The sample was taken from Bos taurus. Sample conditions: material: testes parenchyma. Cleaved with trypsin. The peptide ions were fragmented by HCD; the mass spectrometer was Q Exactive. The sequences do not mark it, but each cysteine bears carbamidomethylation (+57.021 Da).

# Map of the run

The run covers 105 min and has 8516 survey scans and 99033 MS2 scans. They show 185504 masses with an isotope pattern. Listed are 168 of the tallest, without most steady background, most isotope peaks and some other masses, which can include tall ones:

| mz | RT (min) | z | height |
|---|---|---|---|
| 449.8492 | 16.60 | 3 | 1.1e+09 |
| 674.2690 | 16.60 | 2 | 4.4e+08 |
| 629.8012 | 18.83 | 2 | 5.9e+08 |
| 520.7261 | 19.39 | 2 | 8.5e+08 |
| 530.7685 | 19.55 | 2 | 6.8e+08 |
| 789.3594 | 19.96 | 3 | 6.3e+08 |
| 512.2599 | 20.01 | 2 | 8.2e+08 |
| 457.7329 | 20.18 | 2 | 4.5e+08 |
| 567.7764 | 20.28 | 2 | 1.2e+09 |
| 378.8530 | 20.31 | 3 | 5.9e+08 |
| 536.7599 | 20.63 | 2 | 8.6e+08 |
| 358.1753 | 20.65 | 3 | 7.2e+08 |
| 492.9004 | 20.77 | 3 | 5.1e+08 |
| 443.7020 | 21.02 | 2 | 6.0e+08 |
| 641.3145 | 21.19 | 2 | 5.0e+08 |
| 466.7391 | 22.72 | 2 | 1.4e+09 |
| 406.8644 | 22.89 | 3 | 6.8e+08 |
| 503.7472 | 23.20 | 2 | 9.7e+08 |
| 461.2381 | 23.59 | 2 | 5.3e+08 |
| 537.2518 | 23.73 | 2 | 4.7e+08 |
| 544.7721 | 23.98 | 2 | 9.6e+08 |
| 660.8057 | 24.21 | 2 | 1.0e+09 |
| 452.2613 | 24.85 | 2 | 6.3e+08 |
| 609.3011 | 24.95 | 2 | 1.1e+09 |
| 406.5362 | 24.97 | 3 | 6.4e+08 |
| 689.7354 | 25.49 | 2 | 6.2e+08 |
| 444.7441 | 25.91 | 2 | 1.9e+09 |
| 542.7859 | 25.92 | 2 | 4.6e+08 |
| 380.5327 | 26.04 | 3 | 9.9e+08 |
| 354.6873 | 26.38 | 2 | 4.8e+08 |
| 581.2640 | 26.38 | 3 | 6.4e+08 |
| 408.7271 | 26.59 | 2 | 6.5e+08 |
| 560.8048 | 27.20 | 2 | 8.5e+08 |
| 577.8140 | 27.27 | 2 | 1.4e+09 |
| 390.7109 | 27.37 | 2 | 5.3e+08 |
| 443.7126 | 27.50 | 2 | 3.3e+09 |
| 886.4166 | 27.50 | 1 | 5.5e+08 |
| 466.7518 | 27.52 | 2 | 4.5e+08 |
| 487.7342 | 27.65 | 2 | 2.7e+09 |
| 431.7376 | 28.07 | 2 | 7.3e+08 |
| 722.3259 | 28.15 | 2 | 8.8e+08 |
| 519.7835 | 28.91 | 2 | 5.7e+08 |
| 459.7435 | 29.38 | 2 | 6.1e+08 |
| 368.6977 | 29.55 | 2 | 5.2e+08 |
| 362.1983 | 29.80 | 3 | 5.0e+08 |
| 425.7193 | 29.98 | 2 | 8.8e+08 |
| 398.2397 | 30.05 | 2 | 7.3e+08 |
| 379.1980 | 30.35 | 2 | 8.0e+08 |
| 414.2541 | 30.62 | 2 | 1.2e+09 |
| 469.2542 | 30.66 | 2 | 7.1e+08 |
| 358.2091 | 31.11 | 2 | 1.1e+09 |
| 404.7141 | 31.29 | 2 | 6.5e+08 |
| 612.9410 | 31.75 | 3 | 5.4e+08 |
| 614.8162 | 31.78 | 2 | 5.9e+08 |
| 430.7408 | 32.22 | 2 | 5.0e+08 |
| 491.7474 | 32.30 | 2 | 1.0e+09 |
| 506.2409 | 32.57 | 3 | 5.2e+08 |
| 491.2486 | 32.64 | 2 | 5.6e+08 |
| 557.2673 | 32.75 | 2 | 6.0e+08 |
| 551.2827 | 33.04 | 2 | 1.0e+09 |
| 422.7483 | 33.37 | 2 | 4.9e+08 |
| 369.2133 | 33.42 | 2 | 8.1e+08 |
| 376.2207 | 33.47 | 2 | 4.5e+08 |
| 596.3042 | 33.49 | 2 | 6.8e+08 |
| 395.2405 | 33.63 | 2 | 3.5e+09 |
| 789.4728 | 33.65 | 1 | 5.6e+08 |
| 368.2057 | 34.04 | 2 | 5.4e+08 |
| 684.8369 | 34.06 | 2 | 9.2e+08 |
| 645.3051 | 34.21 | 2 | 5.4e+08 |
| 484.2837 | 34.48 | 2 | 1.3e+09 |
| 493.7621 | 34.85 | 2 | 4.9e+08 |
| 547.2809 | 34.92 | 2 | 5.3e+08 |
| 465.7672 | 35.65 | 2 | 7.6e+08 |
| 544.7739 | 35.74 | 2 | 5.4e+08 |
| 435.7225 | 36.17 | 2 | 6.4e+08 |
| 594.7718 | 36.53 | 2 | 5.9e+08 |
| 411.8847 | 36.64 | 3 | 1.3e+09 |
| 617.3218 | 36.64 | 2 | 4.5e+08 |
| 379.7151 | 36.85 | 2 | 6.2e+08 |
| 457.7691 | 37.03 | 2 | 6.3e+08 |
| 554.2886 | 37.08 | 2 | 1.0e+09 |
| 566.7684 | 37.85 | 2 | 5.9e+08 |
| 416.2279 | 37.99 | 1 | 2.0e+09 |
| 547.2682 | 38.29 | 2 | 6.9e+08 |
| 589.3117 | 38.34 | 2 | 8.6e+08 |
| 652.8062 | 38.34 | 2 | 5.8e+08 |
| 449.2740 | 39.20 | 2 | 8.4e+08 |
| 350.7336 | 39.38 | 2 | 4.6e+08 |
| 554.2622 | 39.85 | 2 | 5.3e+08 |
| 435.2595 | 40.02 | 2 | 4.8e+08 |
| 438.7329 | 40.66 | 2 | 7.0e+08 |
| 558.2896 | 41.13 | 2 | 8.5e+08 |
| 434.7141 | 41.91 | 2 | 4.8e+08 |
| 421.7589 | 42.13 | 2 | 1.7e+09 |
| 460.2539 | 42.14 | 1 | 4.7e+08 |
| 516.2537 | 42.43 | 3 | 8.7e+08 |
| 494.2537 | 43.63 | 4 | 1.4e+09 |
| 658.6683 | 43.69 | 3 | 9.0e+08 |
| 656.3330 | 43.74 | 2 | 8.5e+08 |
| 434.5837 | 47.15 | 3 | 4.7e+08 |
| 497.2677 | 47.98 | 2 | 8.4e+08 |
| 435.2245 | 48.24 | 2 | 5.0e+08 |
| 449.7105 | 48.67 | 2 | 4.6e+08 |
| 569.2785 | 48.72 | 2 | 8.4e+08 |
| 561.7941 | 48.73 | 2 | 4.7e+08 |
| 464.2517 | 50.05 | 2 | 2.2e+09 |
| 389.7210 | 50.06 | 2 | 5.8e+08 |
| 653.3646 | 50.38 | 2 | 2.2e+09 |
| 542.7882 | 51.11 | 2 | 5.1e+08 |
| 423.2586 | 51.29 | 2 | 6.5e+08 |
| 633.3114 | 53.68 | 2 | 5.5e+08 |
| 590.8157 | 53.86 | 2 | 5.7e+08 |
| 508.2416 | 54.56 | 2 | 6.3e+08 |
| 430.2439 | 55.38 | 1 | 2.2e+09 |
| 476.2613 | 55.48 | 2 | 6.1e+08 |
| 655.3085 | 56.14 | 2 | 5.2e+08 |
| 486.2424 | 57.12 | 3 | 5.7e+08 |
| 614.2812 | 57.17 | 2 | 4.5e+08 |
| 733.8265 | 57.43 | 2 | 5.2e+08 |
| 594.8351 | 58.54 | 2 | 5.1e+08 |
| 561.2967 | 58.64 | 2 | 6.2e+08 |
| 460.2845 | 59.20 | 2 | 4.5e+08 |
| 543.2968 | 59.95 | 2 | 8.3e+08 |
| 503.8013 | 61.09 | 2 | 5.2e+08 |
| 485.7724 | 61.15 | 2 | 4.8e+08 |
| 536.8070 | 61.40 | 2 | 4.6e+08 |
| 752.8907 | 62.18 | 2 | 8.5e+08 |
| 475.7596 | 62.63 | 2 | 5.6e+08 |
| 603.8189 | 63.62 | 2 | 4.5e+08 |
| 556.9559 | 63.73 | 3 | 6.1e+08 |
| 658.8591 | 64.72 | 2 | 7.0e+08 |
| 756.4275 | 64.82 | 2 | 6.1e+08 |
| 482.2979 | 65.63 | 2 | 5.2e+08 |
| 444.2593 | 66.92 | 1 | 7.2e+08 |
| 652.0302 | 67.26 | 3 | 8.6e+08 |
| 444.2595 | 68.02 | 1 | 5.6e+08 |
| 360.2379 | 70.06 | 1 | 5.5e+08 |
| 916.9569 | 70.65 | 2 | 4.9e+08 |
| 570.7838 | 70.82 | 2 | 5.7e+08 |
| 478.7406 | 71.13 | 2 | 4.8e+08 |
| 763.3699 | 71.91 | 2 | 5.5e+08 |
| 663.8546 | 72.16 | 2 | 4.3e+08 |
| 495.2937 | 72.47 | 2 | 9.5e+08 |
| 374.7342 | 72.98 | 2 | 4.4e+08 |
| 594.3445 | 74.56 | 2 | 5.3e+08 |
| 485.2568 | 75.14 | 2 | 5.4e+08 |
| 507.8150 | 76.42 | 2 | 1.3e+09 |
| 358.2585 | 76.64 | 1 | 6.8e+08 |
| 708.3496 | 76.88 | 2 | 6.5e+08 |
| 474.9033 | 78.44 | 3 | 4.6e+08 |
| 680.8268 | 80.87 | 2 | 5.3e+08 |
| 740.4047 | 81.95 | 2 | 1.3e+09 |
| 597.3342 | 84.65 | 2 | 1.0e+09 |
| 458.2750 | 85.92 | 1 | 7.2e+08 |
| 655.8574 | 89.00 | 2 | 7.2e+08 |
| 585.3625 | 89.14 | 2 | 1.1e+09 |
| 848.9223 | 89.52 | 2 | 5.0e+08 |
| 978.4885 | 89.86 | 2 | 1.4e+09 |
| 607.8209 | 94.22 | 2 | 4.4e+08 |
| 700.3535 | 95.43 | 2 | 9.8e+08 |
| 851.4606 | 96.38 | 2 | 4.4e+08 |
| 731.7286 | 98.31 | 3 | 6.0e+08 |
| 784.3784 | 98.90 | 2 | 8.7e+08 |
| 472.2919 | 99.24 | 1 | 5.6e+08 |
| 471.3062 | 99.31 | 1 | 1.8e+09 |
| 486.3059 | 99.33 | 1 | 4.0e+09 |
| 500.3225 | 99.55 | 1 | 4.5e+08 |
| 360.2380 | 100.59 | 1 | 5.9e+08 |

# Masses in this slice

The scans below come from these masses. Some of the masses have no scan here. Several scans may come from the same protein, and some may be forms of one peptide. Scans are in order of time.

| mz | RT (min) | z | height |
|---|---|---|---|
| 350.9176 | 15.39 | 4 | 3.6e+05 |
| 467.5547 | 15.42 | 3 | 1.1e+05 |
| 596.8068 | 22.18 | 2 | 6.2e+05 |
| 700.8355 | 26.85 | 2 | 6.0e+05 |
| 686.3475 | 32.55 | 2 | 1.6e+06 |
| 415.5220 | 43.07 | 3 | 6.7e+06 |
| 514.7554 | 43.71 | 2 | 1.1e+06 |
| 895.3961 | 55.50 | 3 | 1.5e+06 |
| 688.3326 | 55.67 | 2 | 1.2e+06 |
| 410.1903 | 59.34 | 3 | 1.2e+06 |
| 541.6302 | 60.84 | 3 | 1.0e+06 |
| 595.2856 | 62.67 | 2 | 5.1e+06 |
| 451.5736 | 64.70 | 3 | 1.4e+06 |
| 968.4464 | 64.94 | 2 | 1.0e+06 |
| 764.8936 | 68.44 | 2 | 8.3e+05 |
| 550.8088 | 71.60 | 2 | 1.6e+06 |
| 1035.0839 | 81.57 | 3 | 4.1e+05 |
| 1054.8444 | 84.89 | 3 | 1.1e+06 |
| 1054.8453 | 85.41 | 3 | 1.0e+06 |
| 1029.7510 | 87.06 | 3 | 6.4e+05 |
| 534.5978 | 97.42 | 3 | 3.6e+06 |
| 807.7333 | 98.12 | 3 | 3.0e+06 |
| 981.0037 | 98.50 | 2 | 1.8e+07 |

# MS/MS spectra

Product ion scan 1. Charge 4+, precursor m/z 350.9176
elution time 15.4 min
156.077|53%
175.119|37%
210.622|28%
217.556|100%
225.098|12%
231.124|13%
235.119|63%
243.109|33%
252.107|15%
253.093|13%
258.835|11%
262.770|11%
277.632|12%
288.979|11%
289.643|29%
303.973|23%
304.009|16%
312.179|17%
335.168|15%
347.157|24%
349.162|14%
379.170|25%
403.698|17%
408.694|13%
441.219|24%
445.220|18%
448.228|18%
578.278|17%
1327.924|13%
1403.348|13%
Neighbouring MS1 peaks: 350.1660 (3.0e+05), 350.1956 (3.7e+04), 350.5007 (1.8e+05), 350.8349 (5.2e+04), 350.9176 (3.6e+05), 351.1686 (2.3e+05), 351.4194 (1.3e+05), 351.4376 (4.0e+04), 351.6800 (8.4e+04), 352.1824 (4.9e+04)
Hits:
1. PHNVM[+15.9949]IDHEHR (almost certain, 99%)
Ions assigned: y1 (175.12), y2 (312.18), y3 (441.22), y4 (578.28), y4 2+ (289.64), y5 2+ (347.16), y6 2+ (403.70), b2 (235.12), b3 (349.16), b4 (448.23)

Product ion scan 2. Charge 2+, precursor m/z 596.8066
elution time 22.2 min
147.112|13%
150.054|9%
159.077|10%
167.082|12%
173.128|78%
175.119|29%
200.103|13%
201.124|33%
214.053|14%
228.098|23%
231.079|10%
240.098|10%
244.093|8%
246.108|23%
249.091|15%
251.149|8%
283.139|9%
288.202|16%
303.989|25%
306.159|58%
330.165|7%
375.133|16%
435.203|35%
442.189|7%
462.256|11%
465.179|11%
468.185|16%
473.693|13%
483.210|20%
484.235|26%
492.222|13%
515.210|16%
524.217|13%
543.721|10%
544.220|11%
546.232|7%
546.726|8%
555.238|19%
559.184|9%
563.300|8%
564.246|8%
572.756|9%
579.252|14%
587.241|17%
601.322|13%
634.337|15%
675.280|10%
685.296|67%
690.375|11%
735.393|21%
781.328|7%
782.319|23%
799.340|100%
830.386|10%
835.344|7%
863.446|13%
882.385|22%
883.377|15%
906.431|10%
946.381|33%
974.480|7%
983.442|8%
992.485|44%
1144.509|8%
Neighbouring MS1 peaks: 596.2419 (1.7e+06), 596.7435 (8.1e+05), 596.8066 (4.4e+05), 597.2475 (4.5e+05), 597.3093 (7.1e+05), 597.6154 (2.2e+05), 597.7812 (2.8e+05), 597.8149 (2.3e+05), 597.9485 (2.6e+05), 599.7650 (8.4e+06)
Hits:
1. TVEQTATTVN[+0.9840]K (almost certain, 98%)
Ions assigned: y1 (147.11), y4 (462.26), y5 (563.30), y6 (634.34), y7 (735.39), y8 (863.45), y9 (992.49), b2 (201.12), b3 (330.17), y9-H2O (974.48), a2 (173.13)

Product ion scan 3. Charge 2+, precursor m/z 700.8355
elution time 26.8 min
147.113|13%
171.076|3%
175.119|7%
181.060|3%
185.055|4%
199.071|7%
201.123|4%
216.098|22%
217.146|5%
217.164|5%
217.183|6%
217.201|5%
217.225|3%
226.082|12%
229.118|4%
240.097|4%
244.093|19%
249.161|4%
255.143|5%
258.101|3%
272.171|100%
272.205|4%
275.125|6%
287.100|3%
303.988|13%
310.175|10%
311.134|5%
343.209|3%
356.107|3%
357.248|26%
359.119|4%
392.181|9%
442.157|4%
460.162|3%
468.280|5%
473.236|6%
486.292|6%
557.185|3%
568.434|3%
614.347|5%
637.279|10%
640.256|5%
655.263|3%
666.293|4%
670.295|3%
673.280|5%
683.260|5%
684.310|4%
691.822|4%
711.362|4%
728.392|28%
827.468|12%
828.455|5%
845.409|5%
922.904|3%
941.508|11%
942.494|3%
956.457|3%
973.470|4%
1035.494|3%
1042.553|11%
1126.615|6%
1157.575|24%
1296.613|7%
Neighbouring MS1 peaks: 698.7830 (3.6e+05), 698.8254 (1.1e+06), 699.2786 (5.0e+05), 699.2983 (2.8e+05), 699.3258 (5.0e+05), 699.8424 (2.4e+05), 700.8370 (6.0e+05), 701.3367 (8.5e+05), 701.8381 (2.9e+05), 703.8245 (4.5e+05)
Hits:
1. NEDTNVNQEPLK (almost certain, 99%)
Ions assigned: y1 (147.11), y3 (357.25), y4 (486.29), y5 (614.35), y6 (728.39), y7 (827.47), y8 (941.51), y9 (1042.55), y10 (1157.58), b2 (244.09), b3 (359.12), b4 (460.16), b6 (673.28), y4-H2O (468.28), y6-NH3 (711.36), b2-H2O (226.08), b4-H2O (442.16), b5-NH3 (557.19), b6-H2O (655.26), a2 (216.10), prec-H2O 2+ (691.82)

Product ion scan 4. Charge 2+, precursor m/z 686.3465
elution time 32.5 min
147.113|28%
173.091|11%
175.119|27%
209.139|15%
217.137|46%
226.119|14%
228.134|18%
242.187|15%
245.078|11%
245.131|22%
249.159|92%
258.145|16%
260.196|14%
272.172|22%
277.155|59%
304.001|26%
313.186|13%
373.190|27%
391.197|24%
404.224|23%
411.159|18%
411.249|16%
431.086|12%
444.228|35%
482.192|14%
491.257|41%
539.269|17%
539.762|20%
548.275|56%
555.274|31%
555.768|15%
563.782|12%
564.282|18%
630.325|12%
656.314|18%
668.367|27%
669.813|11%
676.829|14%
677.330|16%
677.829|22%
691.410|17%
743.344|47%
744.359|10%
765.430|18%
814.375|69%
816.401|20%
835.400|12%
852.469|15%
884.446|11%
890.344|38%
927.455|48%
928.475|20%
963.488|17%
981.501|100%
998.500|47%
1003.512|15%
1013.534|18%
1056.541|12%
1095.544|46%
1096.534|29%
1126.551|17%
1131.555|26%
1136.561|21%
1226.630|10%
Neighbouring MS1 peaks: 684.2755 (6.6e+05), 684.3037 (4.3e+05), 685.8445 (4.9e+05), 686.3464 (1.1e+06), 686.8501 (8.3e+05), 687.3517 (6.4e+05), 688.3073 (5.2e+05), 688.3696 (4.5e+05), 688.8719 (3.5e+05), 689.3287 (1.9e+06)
Hits:
1. YLNPTDHGVVEK (highly likely, 85%)
Ions assigned: y1 (147.11), y6 (668.37), y8 (884.45), y9 (981.50), y9 2+ (491.26), y10 (1095.54), y10 2+ (548.28), b2 (277.16), b3 (391.20), b10 (1096.53), y2-H2O (258.15), y9-H2O (963.49), y10-H2O 2+ (539.27), b3-H2O (373.19), b10-H2O 2+ (539.76), a2 (249.16), prec-NH3 2+ (677.83), internal TDHG (411.16)
Another precursor seems to contribute: MIQALASHDAGTR [z=2] - y1 (175.12), b2 (245.13), y4 (404.22), b4 (444.23), y6 (656.31), y7 (743.34), y8 (814.38), y10 (998.50)

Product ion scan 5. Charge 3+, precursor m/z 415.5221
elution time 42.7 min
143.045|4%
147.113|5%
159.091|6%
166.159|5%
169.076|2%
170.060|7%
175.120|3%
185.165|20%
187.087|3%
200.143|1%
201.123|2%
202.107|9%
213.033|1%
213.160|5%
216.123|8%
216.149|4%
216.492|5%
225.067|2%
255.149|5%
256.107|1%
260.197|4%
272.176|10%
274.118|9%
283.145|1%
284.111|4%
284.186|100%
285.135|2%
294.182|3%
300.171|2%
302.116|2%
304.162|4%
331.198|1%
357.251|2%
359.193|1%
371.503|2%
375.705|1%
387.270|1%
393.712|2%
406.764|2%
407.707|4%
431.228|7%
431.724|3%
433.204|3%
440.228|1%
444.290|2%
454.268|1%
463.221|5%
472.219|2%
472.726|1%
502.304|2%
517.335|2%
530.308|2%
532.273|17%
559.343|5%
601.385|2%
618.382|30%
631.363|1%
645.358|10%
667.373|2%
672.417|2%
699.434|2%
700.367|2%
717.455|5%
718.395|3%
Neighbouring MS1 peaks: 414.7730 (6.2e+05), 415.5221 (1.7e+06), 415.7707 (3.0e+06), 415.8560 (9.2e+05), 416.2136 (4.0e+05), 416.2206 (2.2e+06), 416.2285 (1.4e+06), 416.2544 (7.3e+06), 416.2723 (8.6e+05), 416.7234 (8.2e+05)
Hits:
1. DWEM[+15.9949]HVHFK (highly likely, 90%)
Ions assigned: y1 (147.11), y2 (294.18), y3 2+ (216.12), y4 (530.31), y5 (667.37), y6 2+ (407.71), y7 2+ (472.22), b2 (302.12), y6-CH4SO 2+ (375.71), y7-CH4SO 2+ (440.23), y7-H2O 2+ (463.22), a2 (274.12), imm W (159.09)

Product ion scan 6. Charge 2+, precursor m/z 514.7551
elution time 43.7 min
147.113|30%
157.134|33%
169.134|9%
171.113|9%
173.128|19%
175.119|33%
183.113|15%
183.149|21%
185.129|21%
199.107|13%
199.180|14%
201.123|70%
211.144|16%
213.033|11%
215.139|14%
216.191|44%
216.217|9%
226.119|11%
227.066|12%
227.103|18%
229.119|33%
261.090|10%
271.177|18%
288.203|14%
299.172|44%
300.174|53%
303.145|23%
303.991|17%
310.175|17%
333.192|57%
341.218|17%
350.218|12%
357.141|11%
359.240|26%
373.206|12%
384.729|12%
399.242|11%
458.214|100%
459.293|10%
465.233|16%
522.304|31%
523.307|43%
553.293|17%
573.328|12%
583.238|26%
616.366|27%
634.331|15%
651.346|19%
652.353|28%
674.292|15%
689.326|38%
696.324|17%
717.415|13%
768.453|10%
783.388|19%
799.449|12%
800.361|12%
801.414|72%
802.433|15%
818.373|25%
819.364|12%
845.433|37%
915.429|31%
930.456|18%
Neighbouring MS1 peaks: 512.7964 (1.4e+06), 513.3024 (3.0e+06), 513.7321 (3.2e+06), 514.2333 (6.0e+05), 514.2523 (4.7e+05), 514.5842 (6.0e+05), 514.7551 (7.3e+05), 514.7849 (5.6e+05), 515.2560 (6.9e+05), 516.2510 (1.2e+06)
Hits:
1. IPEGPSDWK (almost certain, 99%)
Ions assigned: y1 (147.11), y2 (333.19), y6 (689.33), y7 (818.37), y8 (915.43), y8 2+ (458.21), b2 (211.14), b7 (696.32), y7-H2O (800.36), a2 (183.15), internal GPSD (357.14), internal PEGPSD (583.24)

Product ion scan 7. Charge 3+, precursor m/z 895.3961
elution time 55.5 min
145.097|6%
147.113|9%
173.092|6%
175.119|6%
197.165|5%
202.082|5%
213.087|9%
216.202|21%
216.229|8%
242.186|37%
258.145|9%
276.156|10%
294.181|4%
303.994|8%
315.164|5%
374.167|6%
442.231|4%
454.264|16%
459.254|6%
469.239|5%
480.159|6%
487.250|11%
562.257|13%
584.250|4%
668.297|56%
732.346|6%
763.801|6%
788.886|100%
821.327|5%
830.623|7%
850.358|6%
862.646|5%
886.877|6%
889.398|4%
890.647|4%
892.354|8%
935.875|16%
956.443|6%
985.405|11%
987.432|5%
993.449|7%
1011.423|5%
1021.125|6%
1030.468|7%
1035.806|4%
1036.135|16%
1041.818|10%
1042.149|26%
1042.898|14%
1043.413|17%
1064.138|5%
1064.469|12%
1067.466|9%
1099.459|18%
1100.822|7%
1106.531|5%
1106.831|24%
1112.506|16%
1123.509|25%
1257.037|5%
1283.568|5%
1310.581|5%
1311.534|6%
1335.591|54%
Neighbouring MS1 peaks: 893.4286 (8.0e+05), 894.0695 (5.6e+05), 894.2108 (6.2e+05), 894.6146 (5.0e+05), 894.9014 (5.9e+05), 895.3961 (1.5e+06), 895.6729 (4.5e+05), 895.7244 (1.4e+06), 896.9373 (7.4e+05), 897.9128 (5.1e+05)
Hits:
1. TASNIIDVSAADSQGM[+15.9949]EQHEYMDR (highly likely, 90%)
Ions assigned: y1 (175.12), y4 (584.25), y6 (850.36), y12 2+ (763.80), y15 2+ (892.35), y16 2+ (935.88), y17 2+ (985.41), y19 2+ (1099.46), b2 (173.09), b4 (374.17), b5 (487.25), y19-CH4SO 2+ (1067.47), b5-H2O (469.24), a2 (145.10), a5 (459.25), internal VSA (258.15), internal SNI (315.16)

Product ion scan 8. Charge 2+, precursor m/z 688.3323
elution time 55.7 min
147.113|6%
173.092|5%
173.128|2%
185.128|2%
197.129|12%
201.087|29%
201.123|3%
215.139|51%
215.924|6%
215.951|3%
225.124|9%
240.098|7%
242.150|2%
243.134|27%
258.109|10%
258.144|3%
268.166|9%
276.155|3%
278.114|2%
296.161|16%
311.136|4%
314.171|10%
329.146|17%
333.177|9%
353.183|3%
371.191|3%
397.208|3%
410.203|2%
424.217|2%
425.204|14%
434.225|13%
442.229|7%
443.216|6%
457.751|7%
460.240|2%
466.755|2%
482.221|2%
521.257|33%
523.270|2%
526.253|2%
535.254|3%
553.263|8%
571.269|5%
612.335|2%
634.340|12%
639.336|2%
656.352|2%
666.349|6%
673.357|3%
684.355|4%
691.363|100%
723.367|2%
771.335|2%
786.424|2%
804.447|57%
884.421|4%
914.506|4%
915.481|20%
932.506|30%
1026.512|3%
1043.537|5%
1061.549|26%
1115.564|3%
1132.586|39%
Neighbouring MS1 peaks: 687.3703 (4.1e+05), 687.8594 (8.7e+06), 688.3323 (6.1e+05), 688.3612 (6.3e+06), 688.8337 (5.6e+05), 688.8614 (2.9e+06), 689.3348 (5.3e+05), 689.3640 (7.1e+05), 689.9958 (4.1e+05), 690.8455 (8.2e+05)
Hits:
1. YNTILQM[+15.9949]YGEK (highly likely, 90%)
Ions assigned: y1 (147.11), y2 (276.16), y3 (333.18), y6 (771.34), y7 (884.42), b2 (278.11), y2-H2O (258.14)
Another precursor seems to contribute: ELAEQLGLSTGEK [z=2] - b2 (243.13), b3 (314.17), y4 (434.23), b4 (443.22), y5 (521.26), b5 (571.27), y6 (634.34), b6 (684.36), y7 (691.36), y8 (804.45), y9 (932.51), y10 (1061.55), y11 (1132.59)

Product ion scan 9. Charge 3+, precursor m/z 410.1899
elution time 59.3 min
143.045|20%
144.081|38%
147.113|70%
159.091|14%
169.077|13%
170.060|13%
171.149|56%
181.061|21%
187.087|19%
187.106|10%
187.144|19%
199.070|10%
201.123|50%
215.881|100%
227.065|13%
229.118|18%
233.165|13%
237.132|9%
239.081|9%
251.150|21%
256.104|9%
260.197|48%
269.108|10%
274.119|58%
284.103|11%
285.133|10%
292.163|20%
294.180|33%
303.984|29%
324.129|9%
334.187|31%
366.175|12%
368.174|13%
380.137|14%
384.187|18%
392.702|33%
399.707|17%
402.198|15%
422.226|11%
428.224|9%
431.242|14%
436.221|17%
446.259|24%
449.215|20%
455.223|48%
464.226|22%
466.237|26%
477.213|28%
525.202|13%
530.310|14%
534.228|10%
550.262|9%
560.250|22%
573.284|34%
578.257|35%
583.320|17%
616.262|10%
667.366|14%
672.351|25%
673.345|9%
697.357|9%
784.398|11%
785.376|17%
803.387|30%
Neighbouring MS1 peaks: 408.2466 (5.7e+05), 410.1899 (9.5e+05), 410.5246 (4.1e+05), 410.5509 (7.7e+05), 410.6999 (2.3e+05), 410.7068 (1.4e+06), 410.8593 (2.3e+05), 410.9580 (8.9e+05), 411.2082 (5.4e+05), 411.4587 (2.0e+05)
Compared with scan 5, this peptide measures about 16.00 Da lighter. Shared peaks include scan 5's y1, y2, y4 and y5. Shifted by that mass, divided by the ion's charge: scan 5's y6 2+ to 399.71, y7 2+ to 464.23.
Hits:
1. DWEMHVHFK (almost certain, 99%)
Ions assigned: y1 (147.11), y2 (294.18), y3 (431.24), y4 (530.31), y5 (667.37), y5 2+ (334.19), y6 2+ (399.71), y7 2+ (464.23), y7-H2O 2+ (455.22), b2-H2O (284.10), a2 (274.12), internal MHV (368.17), imm W (159.09)
Another precursor seems to contribute: VVDLMVHMASK [z=3] - y4 (436.22), y5 (573.28), y6 (672.35), y7 (803.39)

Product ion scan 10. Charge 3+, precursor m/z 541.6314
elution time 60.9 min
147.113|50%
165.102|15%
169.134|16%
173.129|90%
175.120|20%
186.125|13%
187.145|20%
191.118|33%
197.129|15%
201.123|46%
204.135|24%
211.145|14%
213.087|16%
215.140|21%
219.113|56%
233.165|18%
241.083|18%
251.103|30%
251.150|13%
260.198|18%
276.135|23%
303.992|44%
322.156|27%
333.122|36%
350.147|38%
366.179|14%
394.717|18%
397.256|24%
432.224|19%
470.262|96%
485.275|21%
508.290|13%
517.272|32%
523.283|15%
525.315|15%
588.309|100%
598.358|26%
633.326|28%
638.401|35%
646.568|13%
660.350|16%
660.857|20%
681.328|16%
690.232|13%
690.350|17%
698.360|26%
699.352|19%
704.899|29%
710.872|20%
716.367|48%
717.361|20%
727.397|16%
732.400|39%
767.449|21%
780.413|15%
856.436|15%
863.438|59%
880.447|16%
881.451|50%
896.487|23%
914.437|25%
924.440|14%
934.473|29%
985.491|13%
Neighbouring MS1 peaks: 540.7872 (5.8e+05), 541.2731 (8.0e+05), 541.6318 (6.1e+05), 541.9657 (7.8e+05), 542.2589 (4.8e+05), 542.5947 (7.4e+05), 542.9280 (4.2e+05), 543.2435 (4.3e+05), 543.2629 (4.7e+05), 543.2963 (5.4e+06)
Hits:
1. KVQELEEELQHLK (almost certain, 99%)
Ions assigned: y1 (147.11), y2 (260.20), y3 (397.26), y4 (525.32), y5 (638.40), y6 (767.45), y7 (896.49), y11 2+ (698.36), b4 (485.28), b5 (598.36), b6 (727.40), b7 (856.44), b8 (985.49), y4-NH3 (508.29), b2-NH3 (211.15)

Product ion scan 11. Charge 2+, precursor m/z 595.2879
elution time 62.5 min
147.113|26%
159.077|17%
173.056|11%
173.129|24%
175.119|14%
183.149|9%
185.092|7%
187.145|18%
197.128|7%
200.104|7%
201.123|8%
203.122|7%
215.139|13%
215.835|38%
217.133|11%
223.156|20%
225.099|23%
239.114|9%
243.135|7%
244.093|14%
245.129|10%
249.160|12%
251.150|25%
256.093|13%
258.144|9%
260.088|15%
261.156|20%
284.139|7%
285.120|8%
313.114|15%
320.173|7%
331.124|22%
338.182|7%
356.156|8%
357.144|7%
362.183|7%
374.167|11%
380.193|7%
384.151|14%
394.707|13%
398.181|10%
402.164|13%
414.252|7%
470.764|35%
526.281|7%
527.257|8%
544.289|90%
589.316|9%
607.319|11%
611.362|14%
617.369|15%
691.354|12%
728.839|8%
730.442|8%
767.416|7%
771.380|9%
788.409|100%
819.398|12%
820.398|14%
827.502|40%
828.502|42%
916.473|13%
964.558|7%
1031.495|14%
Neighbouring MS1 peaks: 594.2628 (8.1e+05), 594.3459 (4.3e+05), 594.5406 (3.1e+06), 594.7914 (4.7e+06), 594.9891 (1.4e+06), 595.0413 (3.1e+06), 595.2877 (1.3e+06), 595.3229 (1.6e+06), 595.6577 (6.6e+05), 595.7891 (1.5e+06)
Hits:
1. ASN[+0.9840]GAPFPWNK (almost certain, 99%)
Ions assigned: y1 (147.11), y2 (261.16), y4 (544.29), y5 (691.35), y6 (788.41), y6 2+ (394.71), y8 (916.47), y9 (1031.50), b2 (159.08), b4 (331.12), b5 (402.16), y4-H2O (526.28), y4-NH3 (527.26), y6-NH3 (771.38), b3-H2O (256.09), b4-H2O (313.11), b5-H2O (384.15), a5 (374.17), internal N[+0.9840]GA (244.09), internal SN[+0.9840]G (260.09), internal PWN (398.18)

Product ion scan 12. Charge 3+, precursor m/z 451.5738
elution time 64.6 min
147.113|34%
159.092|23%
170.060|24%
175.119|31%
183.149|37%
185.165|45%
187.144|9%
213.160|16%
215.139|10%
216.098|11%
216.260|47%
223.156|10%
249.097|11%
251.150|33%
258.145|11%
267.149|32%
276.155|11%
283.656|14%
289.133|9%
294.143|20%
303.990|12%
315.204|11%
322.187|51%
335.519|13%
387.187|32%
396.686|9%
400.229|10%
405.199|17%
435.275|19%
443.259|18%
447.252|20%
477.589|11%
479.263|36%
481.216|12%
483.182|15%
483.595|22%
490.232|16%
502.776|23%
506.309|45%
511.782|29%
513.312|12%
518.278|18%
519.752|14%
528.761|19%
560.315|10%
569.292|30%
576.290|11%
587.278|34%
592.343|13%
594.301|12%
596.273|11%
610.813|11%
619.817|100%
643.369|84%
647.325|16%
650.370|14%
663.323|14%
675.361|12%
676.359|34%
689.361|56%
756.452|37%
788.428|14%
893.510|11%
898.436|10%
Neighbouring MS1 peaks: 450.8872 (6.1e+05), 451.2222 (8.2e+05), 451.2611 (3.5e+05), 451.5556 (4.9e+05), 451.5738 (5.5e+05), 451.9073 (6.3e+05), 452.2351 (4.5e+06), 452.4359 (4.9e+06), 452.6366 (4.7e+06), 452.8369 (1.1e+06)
Hits:
1. LHIDINELEEK (almost certain, 99%)
Ions assigned: y1 (147.11), y2 (276.16), y3 (405.20), y4 (518.28), y5 (647.33), b2 (251.15), b4 (479.26), b5 (592.34), y2-H2O (258.15), y3-H2O (387.19), b6-NH3 (689.36), a2 (223.16)
Another precursor seems to contribute: NQHTLSQPLTDEHLHALFR [z=5] - y1 (175.12), y2 (322.19), y3 (435.28), b4 (481.22), y4 (506.31), b5 (594.30), y5 (643.37), y6 (756.45), y7 (893.51)

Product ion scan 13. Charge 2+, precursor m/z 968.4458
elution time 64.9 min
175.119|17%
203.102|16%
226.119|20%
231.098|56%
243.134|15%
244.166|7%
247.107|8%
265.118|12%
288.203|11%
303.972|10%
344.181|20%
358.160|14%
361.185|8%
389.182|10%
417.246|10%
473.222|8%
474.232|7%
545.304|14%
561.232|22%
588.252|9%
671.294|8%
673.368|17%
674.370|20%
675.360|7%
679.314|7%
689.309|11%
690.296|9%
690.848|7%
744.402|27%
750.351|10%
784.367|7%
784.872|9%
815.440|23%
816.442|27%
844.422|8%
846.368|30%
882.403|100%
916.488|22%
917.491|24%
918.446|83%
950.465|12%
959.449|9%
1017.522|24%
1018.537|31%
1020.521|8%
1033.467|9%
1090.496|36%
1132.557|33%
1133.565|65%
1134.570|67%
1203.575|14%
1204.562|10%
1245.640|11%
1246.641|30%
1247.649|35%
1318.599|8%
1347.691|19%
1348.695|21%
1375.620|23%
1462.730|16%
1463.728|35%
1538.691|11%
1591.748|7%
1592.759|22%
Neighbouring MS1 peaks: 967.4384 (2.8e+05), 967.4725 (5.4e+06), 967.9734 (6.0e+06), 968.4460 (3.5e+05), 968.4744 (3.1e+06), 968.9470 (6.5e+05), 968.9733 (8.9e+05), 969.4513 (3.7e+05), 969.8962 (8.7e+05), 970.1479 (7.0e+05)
Hits:
1. ATPGAYGDIGDPAASWSGSR (almost certain, 99%)
Ions assigned: y1 (175.12), y6 (679.31), y7 (750.35), y9 (918.45), y10 (1033.47), y11 (1090.50), y12 (1203.58), y13 (1318.60), y14 (1375.62), y15 (1538.69), y18 2+ (882.40), y4-NH3 (389.18), prec-H2O 2+ (959.45), internal PGA (226.12), internal PGAYGD (561.23)

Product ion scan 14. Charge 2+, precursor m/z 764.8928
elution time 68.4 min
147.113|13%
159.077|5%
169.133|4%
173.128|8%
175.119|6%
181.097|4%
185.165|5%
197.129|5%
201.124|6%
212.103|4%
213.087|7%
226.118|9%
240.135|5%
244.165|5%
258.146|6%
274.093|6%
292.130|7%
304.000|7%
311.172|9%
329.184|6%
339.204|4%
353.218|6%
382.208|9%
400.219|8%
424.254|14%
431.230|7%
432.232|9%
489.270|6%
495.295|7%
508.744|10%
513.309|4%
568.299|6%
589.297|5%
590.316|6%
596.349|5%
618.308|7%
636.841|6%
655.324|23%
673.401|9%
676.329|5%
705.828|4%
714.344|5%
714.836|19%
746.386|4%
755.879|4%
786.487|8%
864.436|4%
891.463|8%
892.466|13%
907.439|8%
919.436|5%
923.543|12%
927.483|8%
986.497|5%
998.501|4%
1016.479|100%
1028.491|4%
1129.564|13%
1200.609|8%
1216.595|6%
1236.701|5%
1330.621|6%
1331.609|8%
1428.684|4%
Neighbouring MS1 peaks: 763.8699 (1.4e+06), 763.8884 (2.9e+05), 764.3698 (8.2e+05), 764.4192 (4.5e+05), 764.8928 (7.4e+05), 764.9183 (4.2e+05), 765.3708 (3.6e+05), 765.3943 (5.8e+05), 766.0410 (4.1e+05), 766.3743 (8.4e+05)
Hits:
1. AASVALPGWSPSETR (almost certain, 99%)
Ions assigned: y1 (175.12), y5 (589.30), y6 (676.33), y8 (919.44), y9 (1016.48), y9 2+ (508.74), y10 (1129.56), y11 (1200.61), b4 (329.18), b5 (400.22), b6 (513.31), b3-H2O (212.10), b4-H2O (311.17), b5-H2O (382.21), b6-H2O (495.30), prec-H2O 2+ (755.88), internal ASV-H2O (240.14), internal ASV (258.15), internal ALPG (339.20)

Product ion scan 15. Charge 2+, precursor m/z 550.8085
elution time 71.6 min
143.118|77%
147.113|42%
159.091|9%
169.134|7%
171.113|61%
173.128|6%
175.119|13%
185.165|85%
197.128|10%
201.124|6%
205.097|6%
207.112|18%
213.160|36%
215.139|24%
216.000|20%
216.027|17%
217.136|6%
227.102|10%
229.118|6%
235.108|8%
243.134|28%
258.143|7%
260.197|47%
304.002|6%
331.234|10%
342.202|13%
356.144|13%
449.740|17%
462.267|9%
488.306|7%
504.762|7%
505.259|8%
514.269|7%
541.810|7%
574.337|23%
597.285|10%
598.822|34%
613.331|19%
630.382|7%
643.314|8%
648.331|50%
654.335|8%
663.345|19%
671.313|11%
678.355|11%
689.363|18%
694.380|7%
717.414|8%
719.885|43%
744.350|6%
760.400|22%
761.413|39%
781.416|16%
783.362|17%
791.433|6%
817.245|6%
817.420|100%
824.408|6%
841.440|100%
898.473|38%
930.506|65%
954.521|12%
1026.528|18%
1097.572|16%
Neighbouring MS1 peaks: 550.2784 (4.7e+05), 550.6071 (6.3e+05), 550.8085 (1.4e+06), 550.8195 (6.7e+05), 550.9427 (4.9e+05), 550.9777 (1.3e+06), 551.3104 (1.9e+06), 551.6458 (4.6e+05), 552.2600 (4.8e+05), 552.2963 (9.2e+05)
Hits:
1. GIEIQHLYK (less likely, 35%)
2. GIIEQHLYK (less likely, 10%)
3. SFSRLSYLK (less likely, 5%)
Ions assigned for the first candidate: y1 (147.11), y7 (930.51), b2 (171.11), b6 (678.36), b7 (791.43), a2 (143.12), prec-H2O 2+ (541.81)
Another precursor seems to contribute: LVLEVAQHLGESTVR [z=3] - y1 (175.12), b2 (213.16), y4 (462.27), y6 (648.33), y7 (761.41), y8 (898.47), y9 (1026.53), y10 (1097.57)

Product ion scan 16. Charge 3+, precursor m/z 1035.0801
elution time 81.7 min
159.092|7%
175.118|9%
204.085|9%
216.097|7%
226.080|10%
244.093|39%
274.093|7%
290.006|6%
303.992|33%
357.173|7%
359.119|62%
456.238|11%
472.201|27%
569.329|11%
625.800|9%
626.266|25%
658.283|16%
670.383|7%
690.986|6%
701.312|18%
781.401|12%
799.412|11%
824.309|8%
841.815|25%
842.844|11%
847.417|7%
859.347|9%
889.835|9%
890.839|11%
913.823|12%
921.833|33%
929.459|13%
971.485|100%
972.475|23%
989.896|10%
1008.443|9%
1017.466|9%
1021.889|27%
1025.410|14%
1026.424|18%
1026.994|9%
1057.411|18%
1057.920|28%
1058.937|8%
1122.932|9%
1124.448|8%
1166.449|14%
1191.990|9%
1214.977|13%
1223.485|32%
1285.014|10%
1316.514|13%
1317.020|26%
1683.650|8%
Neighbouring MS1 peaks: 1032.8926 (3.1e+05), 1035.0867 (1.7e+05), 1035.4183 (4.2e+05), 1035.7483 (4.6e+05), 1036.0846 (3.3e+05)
Hits:
1. NEDLWNSMASICPTDDTQHM[+15.9949]DGFCSR (almost certain, 99%)
Ions assigned: y1 (175.12), y5 (626.27), y8 (1025.41), y14 2+ (841.82), y15 2+ (921.83), y17 2+ (1021.89), y18 2+ (1057.41), y19 2+ (1122.93), y20 2+ (1166.45), y21 2+ (1223.49), y22 2+ (1316.51), b2 (244.09), b3 (359.12), b4 (472.20), b5 (658.28), b7 (859.35), y15-CH4SO 2+ (889.84), y17-CH4SO 2+ (989.90), y21-NH3 2+ (1214.98), b2-H2O (226.08), a2 (216.10), imm W (159.09), y18 2+ M+1 (1057.92), y22 2+ M+1 (1317.02)

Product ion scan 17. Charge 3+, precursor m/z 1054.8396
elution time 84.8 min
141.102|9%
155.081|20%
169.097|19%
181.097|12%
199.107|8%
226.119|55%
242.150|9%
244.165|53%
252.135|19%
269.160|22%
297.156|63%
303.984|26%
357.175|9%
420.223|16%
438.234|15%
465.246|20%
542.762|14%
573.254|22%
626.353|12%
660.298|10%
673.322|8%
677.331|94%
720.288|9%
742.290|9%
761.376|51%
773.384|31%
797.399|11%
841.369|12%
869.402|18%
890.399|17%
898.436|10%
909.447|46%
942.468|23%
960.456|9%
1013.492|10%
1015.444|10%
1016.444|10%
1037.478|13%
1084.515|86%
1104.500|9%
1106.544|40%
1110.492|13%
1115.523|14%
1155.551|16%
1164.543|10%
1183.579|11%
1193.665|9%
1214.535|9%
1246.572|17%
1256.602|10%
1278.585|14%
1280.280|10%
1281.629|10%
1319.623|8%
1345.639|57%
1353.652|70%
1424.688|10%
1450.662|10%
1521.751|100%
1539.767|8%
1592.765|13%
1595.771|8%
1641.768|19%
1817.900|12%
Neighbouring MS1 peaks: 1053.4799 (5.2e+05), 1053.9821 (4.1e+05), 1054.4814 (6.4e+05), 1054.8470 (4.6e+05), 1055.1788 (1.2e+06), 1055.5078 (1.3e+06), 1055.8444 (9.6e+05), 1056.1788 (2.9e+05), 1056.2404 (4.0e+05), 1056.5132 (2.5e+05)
Hits:
1. IQDVGLM[+15.9949]PMGGMVPGAAPAPTAPEAAEEDVPK (highly likely, 90%)
Ions assigned: y2 (244.17), y10 (1084.52), y10 2+ (542.76), y11 (1155.55), y12 (1256.60), y13 (1353.65), y13 2+ (677.33), y14 (1424.69), y15 (1521.75), y15 2+ (761.38), y16 (1592.77), y19 (1817.90), y19 2+ (909.45), b2 (242.15), b3 (357.18), b6 (626.35), b7 (773.38), b11 (1115.52), b12 (1246.57), b13 (1345.64), b17 (1641.77), b4-H2O (438.23), b13-CH4SO (1281.63), internal AP-CO (141.10), internal PG (155.08), internal AP (169.10), internal PT-H2O (181.10), internal PT (199.11), internal PGA (226.12), internal PGAA (297.16), internal PGAAPA (465.25), internal PMGGMV (573.25)

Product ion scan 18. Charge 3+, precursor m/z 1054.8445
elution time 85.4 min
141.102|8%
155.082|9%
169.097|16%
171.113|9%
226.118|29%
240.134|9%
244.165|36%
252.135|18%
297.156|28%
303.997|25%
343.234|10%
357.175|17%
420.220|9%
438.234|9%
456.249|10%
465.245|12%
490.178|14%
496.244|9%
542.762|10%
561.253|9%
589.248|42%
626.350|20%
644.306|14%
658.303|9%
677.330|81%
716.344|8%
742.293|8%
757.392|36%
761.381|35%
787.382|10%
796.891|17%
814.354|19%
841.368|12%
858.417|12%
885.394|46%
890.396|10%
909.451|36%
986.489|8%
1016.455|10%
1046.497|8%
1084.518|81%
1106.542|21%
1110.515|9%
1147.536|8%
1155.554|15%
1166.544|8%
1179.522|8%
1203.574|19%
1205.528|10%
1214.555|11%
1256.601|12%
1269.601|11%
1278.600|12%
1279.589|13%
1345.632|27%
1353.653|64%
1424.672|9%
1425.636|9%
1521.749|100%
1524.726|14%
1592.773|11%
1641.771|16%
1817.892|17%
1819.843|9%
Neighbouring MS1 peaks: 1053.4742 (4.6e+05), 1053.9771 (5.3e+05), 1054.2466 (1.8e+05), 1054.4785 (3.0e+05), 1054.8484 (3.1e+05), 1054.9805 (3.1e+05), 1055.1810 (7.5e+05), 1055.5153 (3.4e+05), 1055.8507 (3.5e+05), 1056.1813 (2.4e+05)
Same precursor as scan 17. A modification may sit on another residue here, which would move the fragments between the two sites. Recurring here: scan 17's y13, y13 2+, y14, y15, y15 2+, y16, y19 and y19 2+.
Hits:
1. IQDVGLMPM[+15.9949]GGMVPGAAPAPTAPEAAEEDVPK (about even, 50%)
2. IQDVGLMPMGGM[+15.9949]VPGAAPAPTAPEAAEEDVPK (about even, 50%)
The fragments leave the site open.
Ions assigned for the first candidate: y2 (244.17), y3 (343.23), y6 (716.34), y7 (787.38), y8 (858.42), y10 (1084.52), y10 2+ (542.76), y11 (1155.55), y12 (1256.60), y13 (1353.65), y13 2+ (677.33), y14 (1424.67), y15 (1521.75), y15 2+ (761.38), y16 (1592.77), y16 2+ (796.89), y19 (1817.89), y19 2+ (909.45), y25 2+ (1203.57), b3 (357.18), b4 (456.25), b6 (626.35), b7 (757.39), b13 (1345.63), b17 (1641.77), b4-H2O (438.23), b5-NH3 (496.24), internal AP-CO (141.10), internal PG (155.08), internal AP (169.10), internal GL (171.11), internal PGA (226.12), internal AAP (240.13), internal PGAA (297.16), internal PGAAPA (465.25), internal PM[+15.9949]GGM (490.18), internal PM[+15.9949]GGMV (589.25)

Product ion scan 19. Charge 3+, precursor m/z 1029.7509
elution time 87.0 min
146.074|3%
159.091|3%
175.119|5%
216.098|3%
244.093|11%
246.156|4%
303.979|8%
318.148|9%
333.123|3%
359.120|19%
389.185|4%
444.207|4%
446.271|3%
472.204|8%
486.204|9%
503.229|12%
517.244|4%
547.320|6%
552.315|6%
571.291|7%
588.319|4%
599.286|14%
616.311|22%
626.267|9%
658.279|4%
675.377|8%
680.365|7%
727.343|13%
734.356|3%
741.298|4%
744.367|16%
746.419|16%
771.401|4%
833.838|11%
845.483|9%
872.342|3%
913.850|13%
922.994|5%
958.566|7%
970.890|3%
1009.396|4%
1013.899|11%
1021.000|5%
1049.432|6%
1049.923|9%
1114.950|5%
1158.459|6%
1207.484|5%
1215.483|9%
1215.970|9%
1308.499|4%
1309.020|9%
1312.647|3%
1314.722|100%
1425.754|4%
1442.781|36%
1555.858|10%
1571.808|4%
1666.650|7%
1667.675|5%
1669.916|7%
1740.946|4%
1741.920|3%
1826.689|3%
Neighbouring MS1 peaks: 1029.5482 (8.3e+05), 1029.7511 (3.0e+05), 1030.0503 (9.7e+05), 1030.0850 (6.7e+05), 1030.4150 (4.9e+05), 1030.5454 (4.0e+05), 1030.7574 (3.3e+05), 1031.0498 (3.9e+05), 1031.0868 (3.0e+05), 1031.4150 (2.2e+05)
Against scan 16, this peptide measures about 15.99 Da lighter. Shared peaks include that scan's b2, b3, b4, b5, y1 and y5. Shifted by that mass, divided by the ion's charge: that scan's y14 2+ to 833.84, y15 2+ to 913.85, y17 2+ to 1013.90, y18 2+ to 1049.43, y19 2+ to 1114.95.
Hits:
1. NEDLWNSMASICPTDDTQHMDGFCSR (almost certain, 99%)
Ions assigned: y1 (175.12), y5 (626.27), y6 (741.30), y7 (872.34), y8 (1009.40), y14 (1666.65), y14 2+ (833.84), y15 (1826.69), y15 2+ (913.85), y17 2+ (1013.90), y18 2+ (1049.43), y19 2+ (1114.95), y20 2+ (1158.46), y21 2+ (1215.48), b2 (244.09), b3 (359.12), b4 (472.20), b5 (658.28), a2 (216.10), a4 (444.21), internal NSM (333.12), imm W (159.09)
Another precursor seems to contribute: VAM[+15.9949]ANIQPQMLVAGATSIAR [z=2] - y2 (246.16), b3 (318.15), b4 (389.19), y4 (446.27), b5 (503.23), y5 (547.32), b6 (616.31), y7 (675.38), b7 (744.37), y8 (746.42), y9 (845.48), y10 (958.57), y13 (1314.72), y14 (1442.78), y15 (1555.86), y16 (1669.92), y17 (1740.95)

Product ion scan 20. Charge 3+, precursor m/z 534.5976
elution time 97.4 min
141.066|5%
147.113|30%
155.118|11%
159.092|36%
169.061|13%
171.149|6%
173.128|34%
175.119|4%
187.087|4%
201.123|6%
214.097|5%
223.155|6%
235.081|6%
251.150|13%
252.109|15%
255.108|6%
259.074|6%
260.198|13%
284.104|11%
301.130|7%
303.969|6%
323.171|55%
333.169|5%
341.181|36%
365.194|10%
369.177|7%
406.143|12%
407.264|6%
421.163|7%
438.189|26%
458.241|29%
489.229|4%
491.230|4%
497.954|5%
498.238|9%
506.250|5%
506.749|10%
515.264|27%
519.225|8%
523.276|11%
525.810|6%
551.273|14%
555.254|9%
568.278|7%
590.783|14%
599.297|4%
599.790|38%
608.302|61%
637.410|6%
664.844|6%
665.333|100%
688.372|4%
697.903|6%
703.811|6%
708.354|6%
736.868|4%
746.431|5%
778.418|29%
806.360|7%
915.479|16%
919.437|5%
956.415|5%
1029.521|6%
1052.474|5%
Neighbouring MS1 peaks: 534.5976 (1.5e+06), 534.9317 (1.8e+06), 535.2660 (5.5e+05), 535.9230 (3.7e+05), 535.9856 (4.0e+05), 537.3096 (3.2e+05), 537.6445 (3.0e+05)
Hits: none found

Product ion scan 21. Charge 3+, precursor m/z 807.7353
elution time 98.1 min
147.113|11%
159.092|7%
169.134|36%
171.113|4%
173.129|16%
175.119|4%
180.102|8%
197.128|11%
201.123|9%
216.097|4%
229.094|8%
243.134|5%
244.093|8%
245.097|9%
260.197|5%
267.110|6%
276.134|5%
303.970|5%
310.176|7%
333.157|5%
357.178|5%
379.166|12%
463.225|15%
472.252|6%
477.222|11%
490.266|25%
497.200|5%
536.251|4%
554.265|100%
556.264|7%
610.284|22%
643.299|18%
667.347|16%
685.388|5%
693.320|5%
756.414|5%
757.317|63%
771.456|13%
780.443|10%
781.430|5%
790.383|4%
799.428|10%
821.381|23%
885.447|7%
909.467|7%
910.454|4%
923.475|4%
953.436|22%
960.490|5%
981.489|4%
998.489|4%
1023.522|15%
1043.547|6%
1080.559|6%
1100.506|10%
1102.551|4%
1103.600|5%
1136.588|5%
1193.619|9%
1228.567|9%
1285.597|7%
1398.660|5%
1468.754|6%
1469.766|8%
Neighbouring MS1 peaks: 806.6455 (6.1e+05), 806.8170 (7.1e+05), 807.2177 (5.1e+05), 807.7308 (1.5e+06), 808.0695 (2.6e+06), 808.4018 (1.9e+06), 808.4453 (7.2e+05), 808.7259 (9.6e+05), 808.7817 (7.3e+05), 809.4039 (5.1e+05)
Hits:
1. HETEIM[+15.9949]PVFQGLNELIPM[+15.9949]YK (almost certain, 99%)
Ions assigned: y1 (147.11), y2 (310.18), y4 (554.27), y5 (667.35), y6 (780.44), y7 (909.47), y8 (1023.52), y9 (1136.59), y10 (1193.62), y12 (1468.75), b2 (267.11), b4 (497.20), b5 (610.28), b6 (757.32), b6 2+ (379.17), b8 (953.44), b8 2+ (477.22), b9 (1100.51), b10 (1228.57), b11 (1285.60), b11 2+ (643.30), b12 (1398.66), b14 2+ (821.38), y4-CH4SO (490.27), y4-H2O (536.25), b6-CH4SO (693.32), internal PV-CO (169.13), internal GL (171.11), internal PV (197.13), internal NE-CO (216.10), internal EI (243.13), internal NE (244.09), internal M[+15.9949]P (245.10), internal FQ (276.13), internal FQG (333.16), internal LNE (357.18), internal PVFQ (472.25), y12 M+1 (1469.77)

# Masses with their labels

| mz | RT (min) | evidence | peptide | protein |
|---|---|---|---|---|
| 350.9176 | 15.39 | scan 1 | PHNVM[+15.9949]IDHEHR | CSNK2A1 |
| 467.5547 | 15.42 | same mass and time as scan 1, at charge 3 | PHNVM[+15.9949]IDHEHR | CSNK2A1 |
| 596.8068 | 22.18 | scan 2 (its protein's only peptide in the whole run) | TVEQTATTVN[+0.9840]K | SNRPB2 (rests on one peptide) |
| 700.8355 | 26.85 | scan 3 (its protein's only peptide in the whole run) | NEDTNVNQEPLK | C1GALT1 (rests on one peptide) |
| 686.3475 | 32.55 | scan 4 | YLNPTDHGVVEK | PLA2R1 |
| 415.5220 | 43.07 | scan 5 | DWEM[+15.9949]HVHFK | LMAN2 |
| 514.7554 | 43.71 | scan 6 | IPEGPSDWK | PLA2R1 |
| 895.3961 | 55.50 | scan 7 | TASNIIDVSAADSQGM[+15.9949]EQHEYMDR | LAMTOR1 |
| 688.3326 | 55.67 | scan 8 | YNTILQM[+15.9949]YGEK | TMF1 |
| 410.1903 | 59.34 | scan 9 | DWEMHVHFK | LMAN2 |
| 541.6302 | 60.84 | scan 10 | KVQELEEELQHLK | TMF1 |
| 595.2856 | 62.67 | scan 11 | ASN[+0.9840]GAPFPWNK | ERAP1 |
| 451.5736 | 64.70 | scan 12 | LHIDINELEEK | TMF1 |
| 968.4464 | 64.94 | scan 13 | ATPGAYGDIGDPAASWSGSR | LEMD2 |
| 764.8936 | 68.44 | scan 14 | AASVALPGWSPSETR | PKN2 |
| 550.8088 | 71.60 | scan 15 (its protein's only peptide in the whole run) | GIEIQHLYK (only a guess) | ABC transporter domain-containing protein (A0AAA9RZ86), if the peptide is right (rests on one peptide) |
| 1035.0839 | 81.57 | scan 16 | NEDLWNSMASICPTDDTQHM[+15.9949]DGFCSR | ERAP1 |
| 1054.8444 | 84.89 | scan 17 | IQDVGLM[+15.9949]PMGGMVPGAAPAPTAPEAAEEDVPK | MRPL12 |
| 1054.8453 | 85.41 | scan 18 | IQDVGLMPM[+15.9949]GGMVPGAAPAPTAPEAAEEDVPK (site uncertain) | MRPL12 |
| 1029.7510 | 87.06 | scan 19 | NEDLWNSMASICPTDDTQHMDGFCSR | ERAP1 |
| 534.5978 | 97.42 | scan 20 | unknown | - |
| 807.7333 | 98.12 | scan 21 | HETEIM[+15.9949]PVFQGLNELIPM[+15.9949]YK | ERAP1 |
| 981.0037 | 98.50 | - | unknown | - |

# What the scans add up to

- Scans 4 and 6: 2 peptides of Secretory phospholipase A2 receptor (PLA2R1, P49259). These scans cover residues 357-368 and 975-983 of its 1463 residues.
- Scans 8, 10 and 12: 3 peptides of TATA element modulatory factor 1 (TMF1, F1MUW6). These scans cover residues 598-610, 644-654 and 1054-1064 of its 1095 residues.
- Scans 11, 16, 19 and 21: 3 peptides of Aminopeptidase (ERAP1, A0AAA9S835). These scans cover residues 52-62, 486-511 and 677-696 of its 952 residues.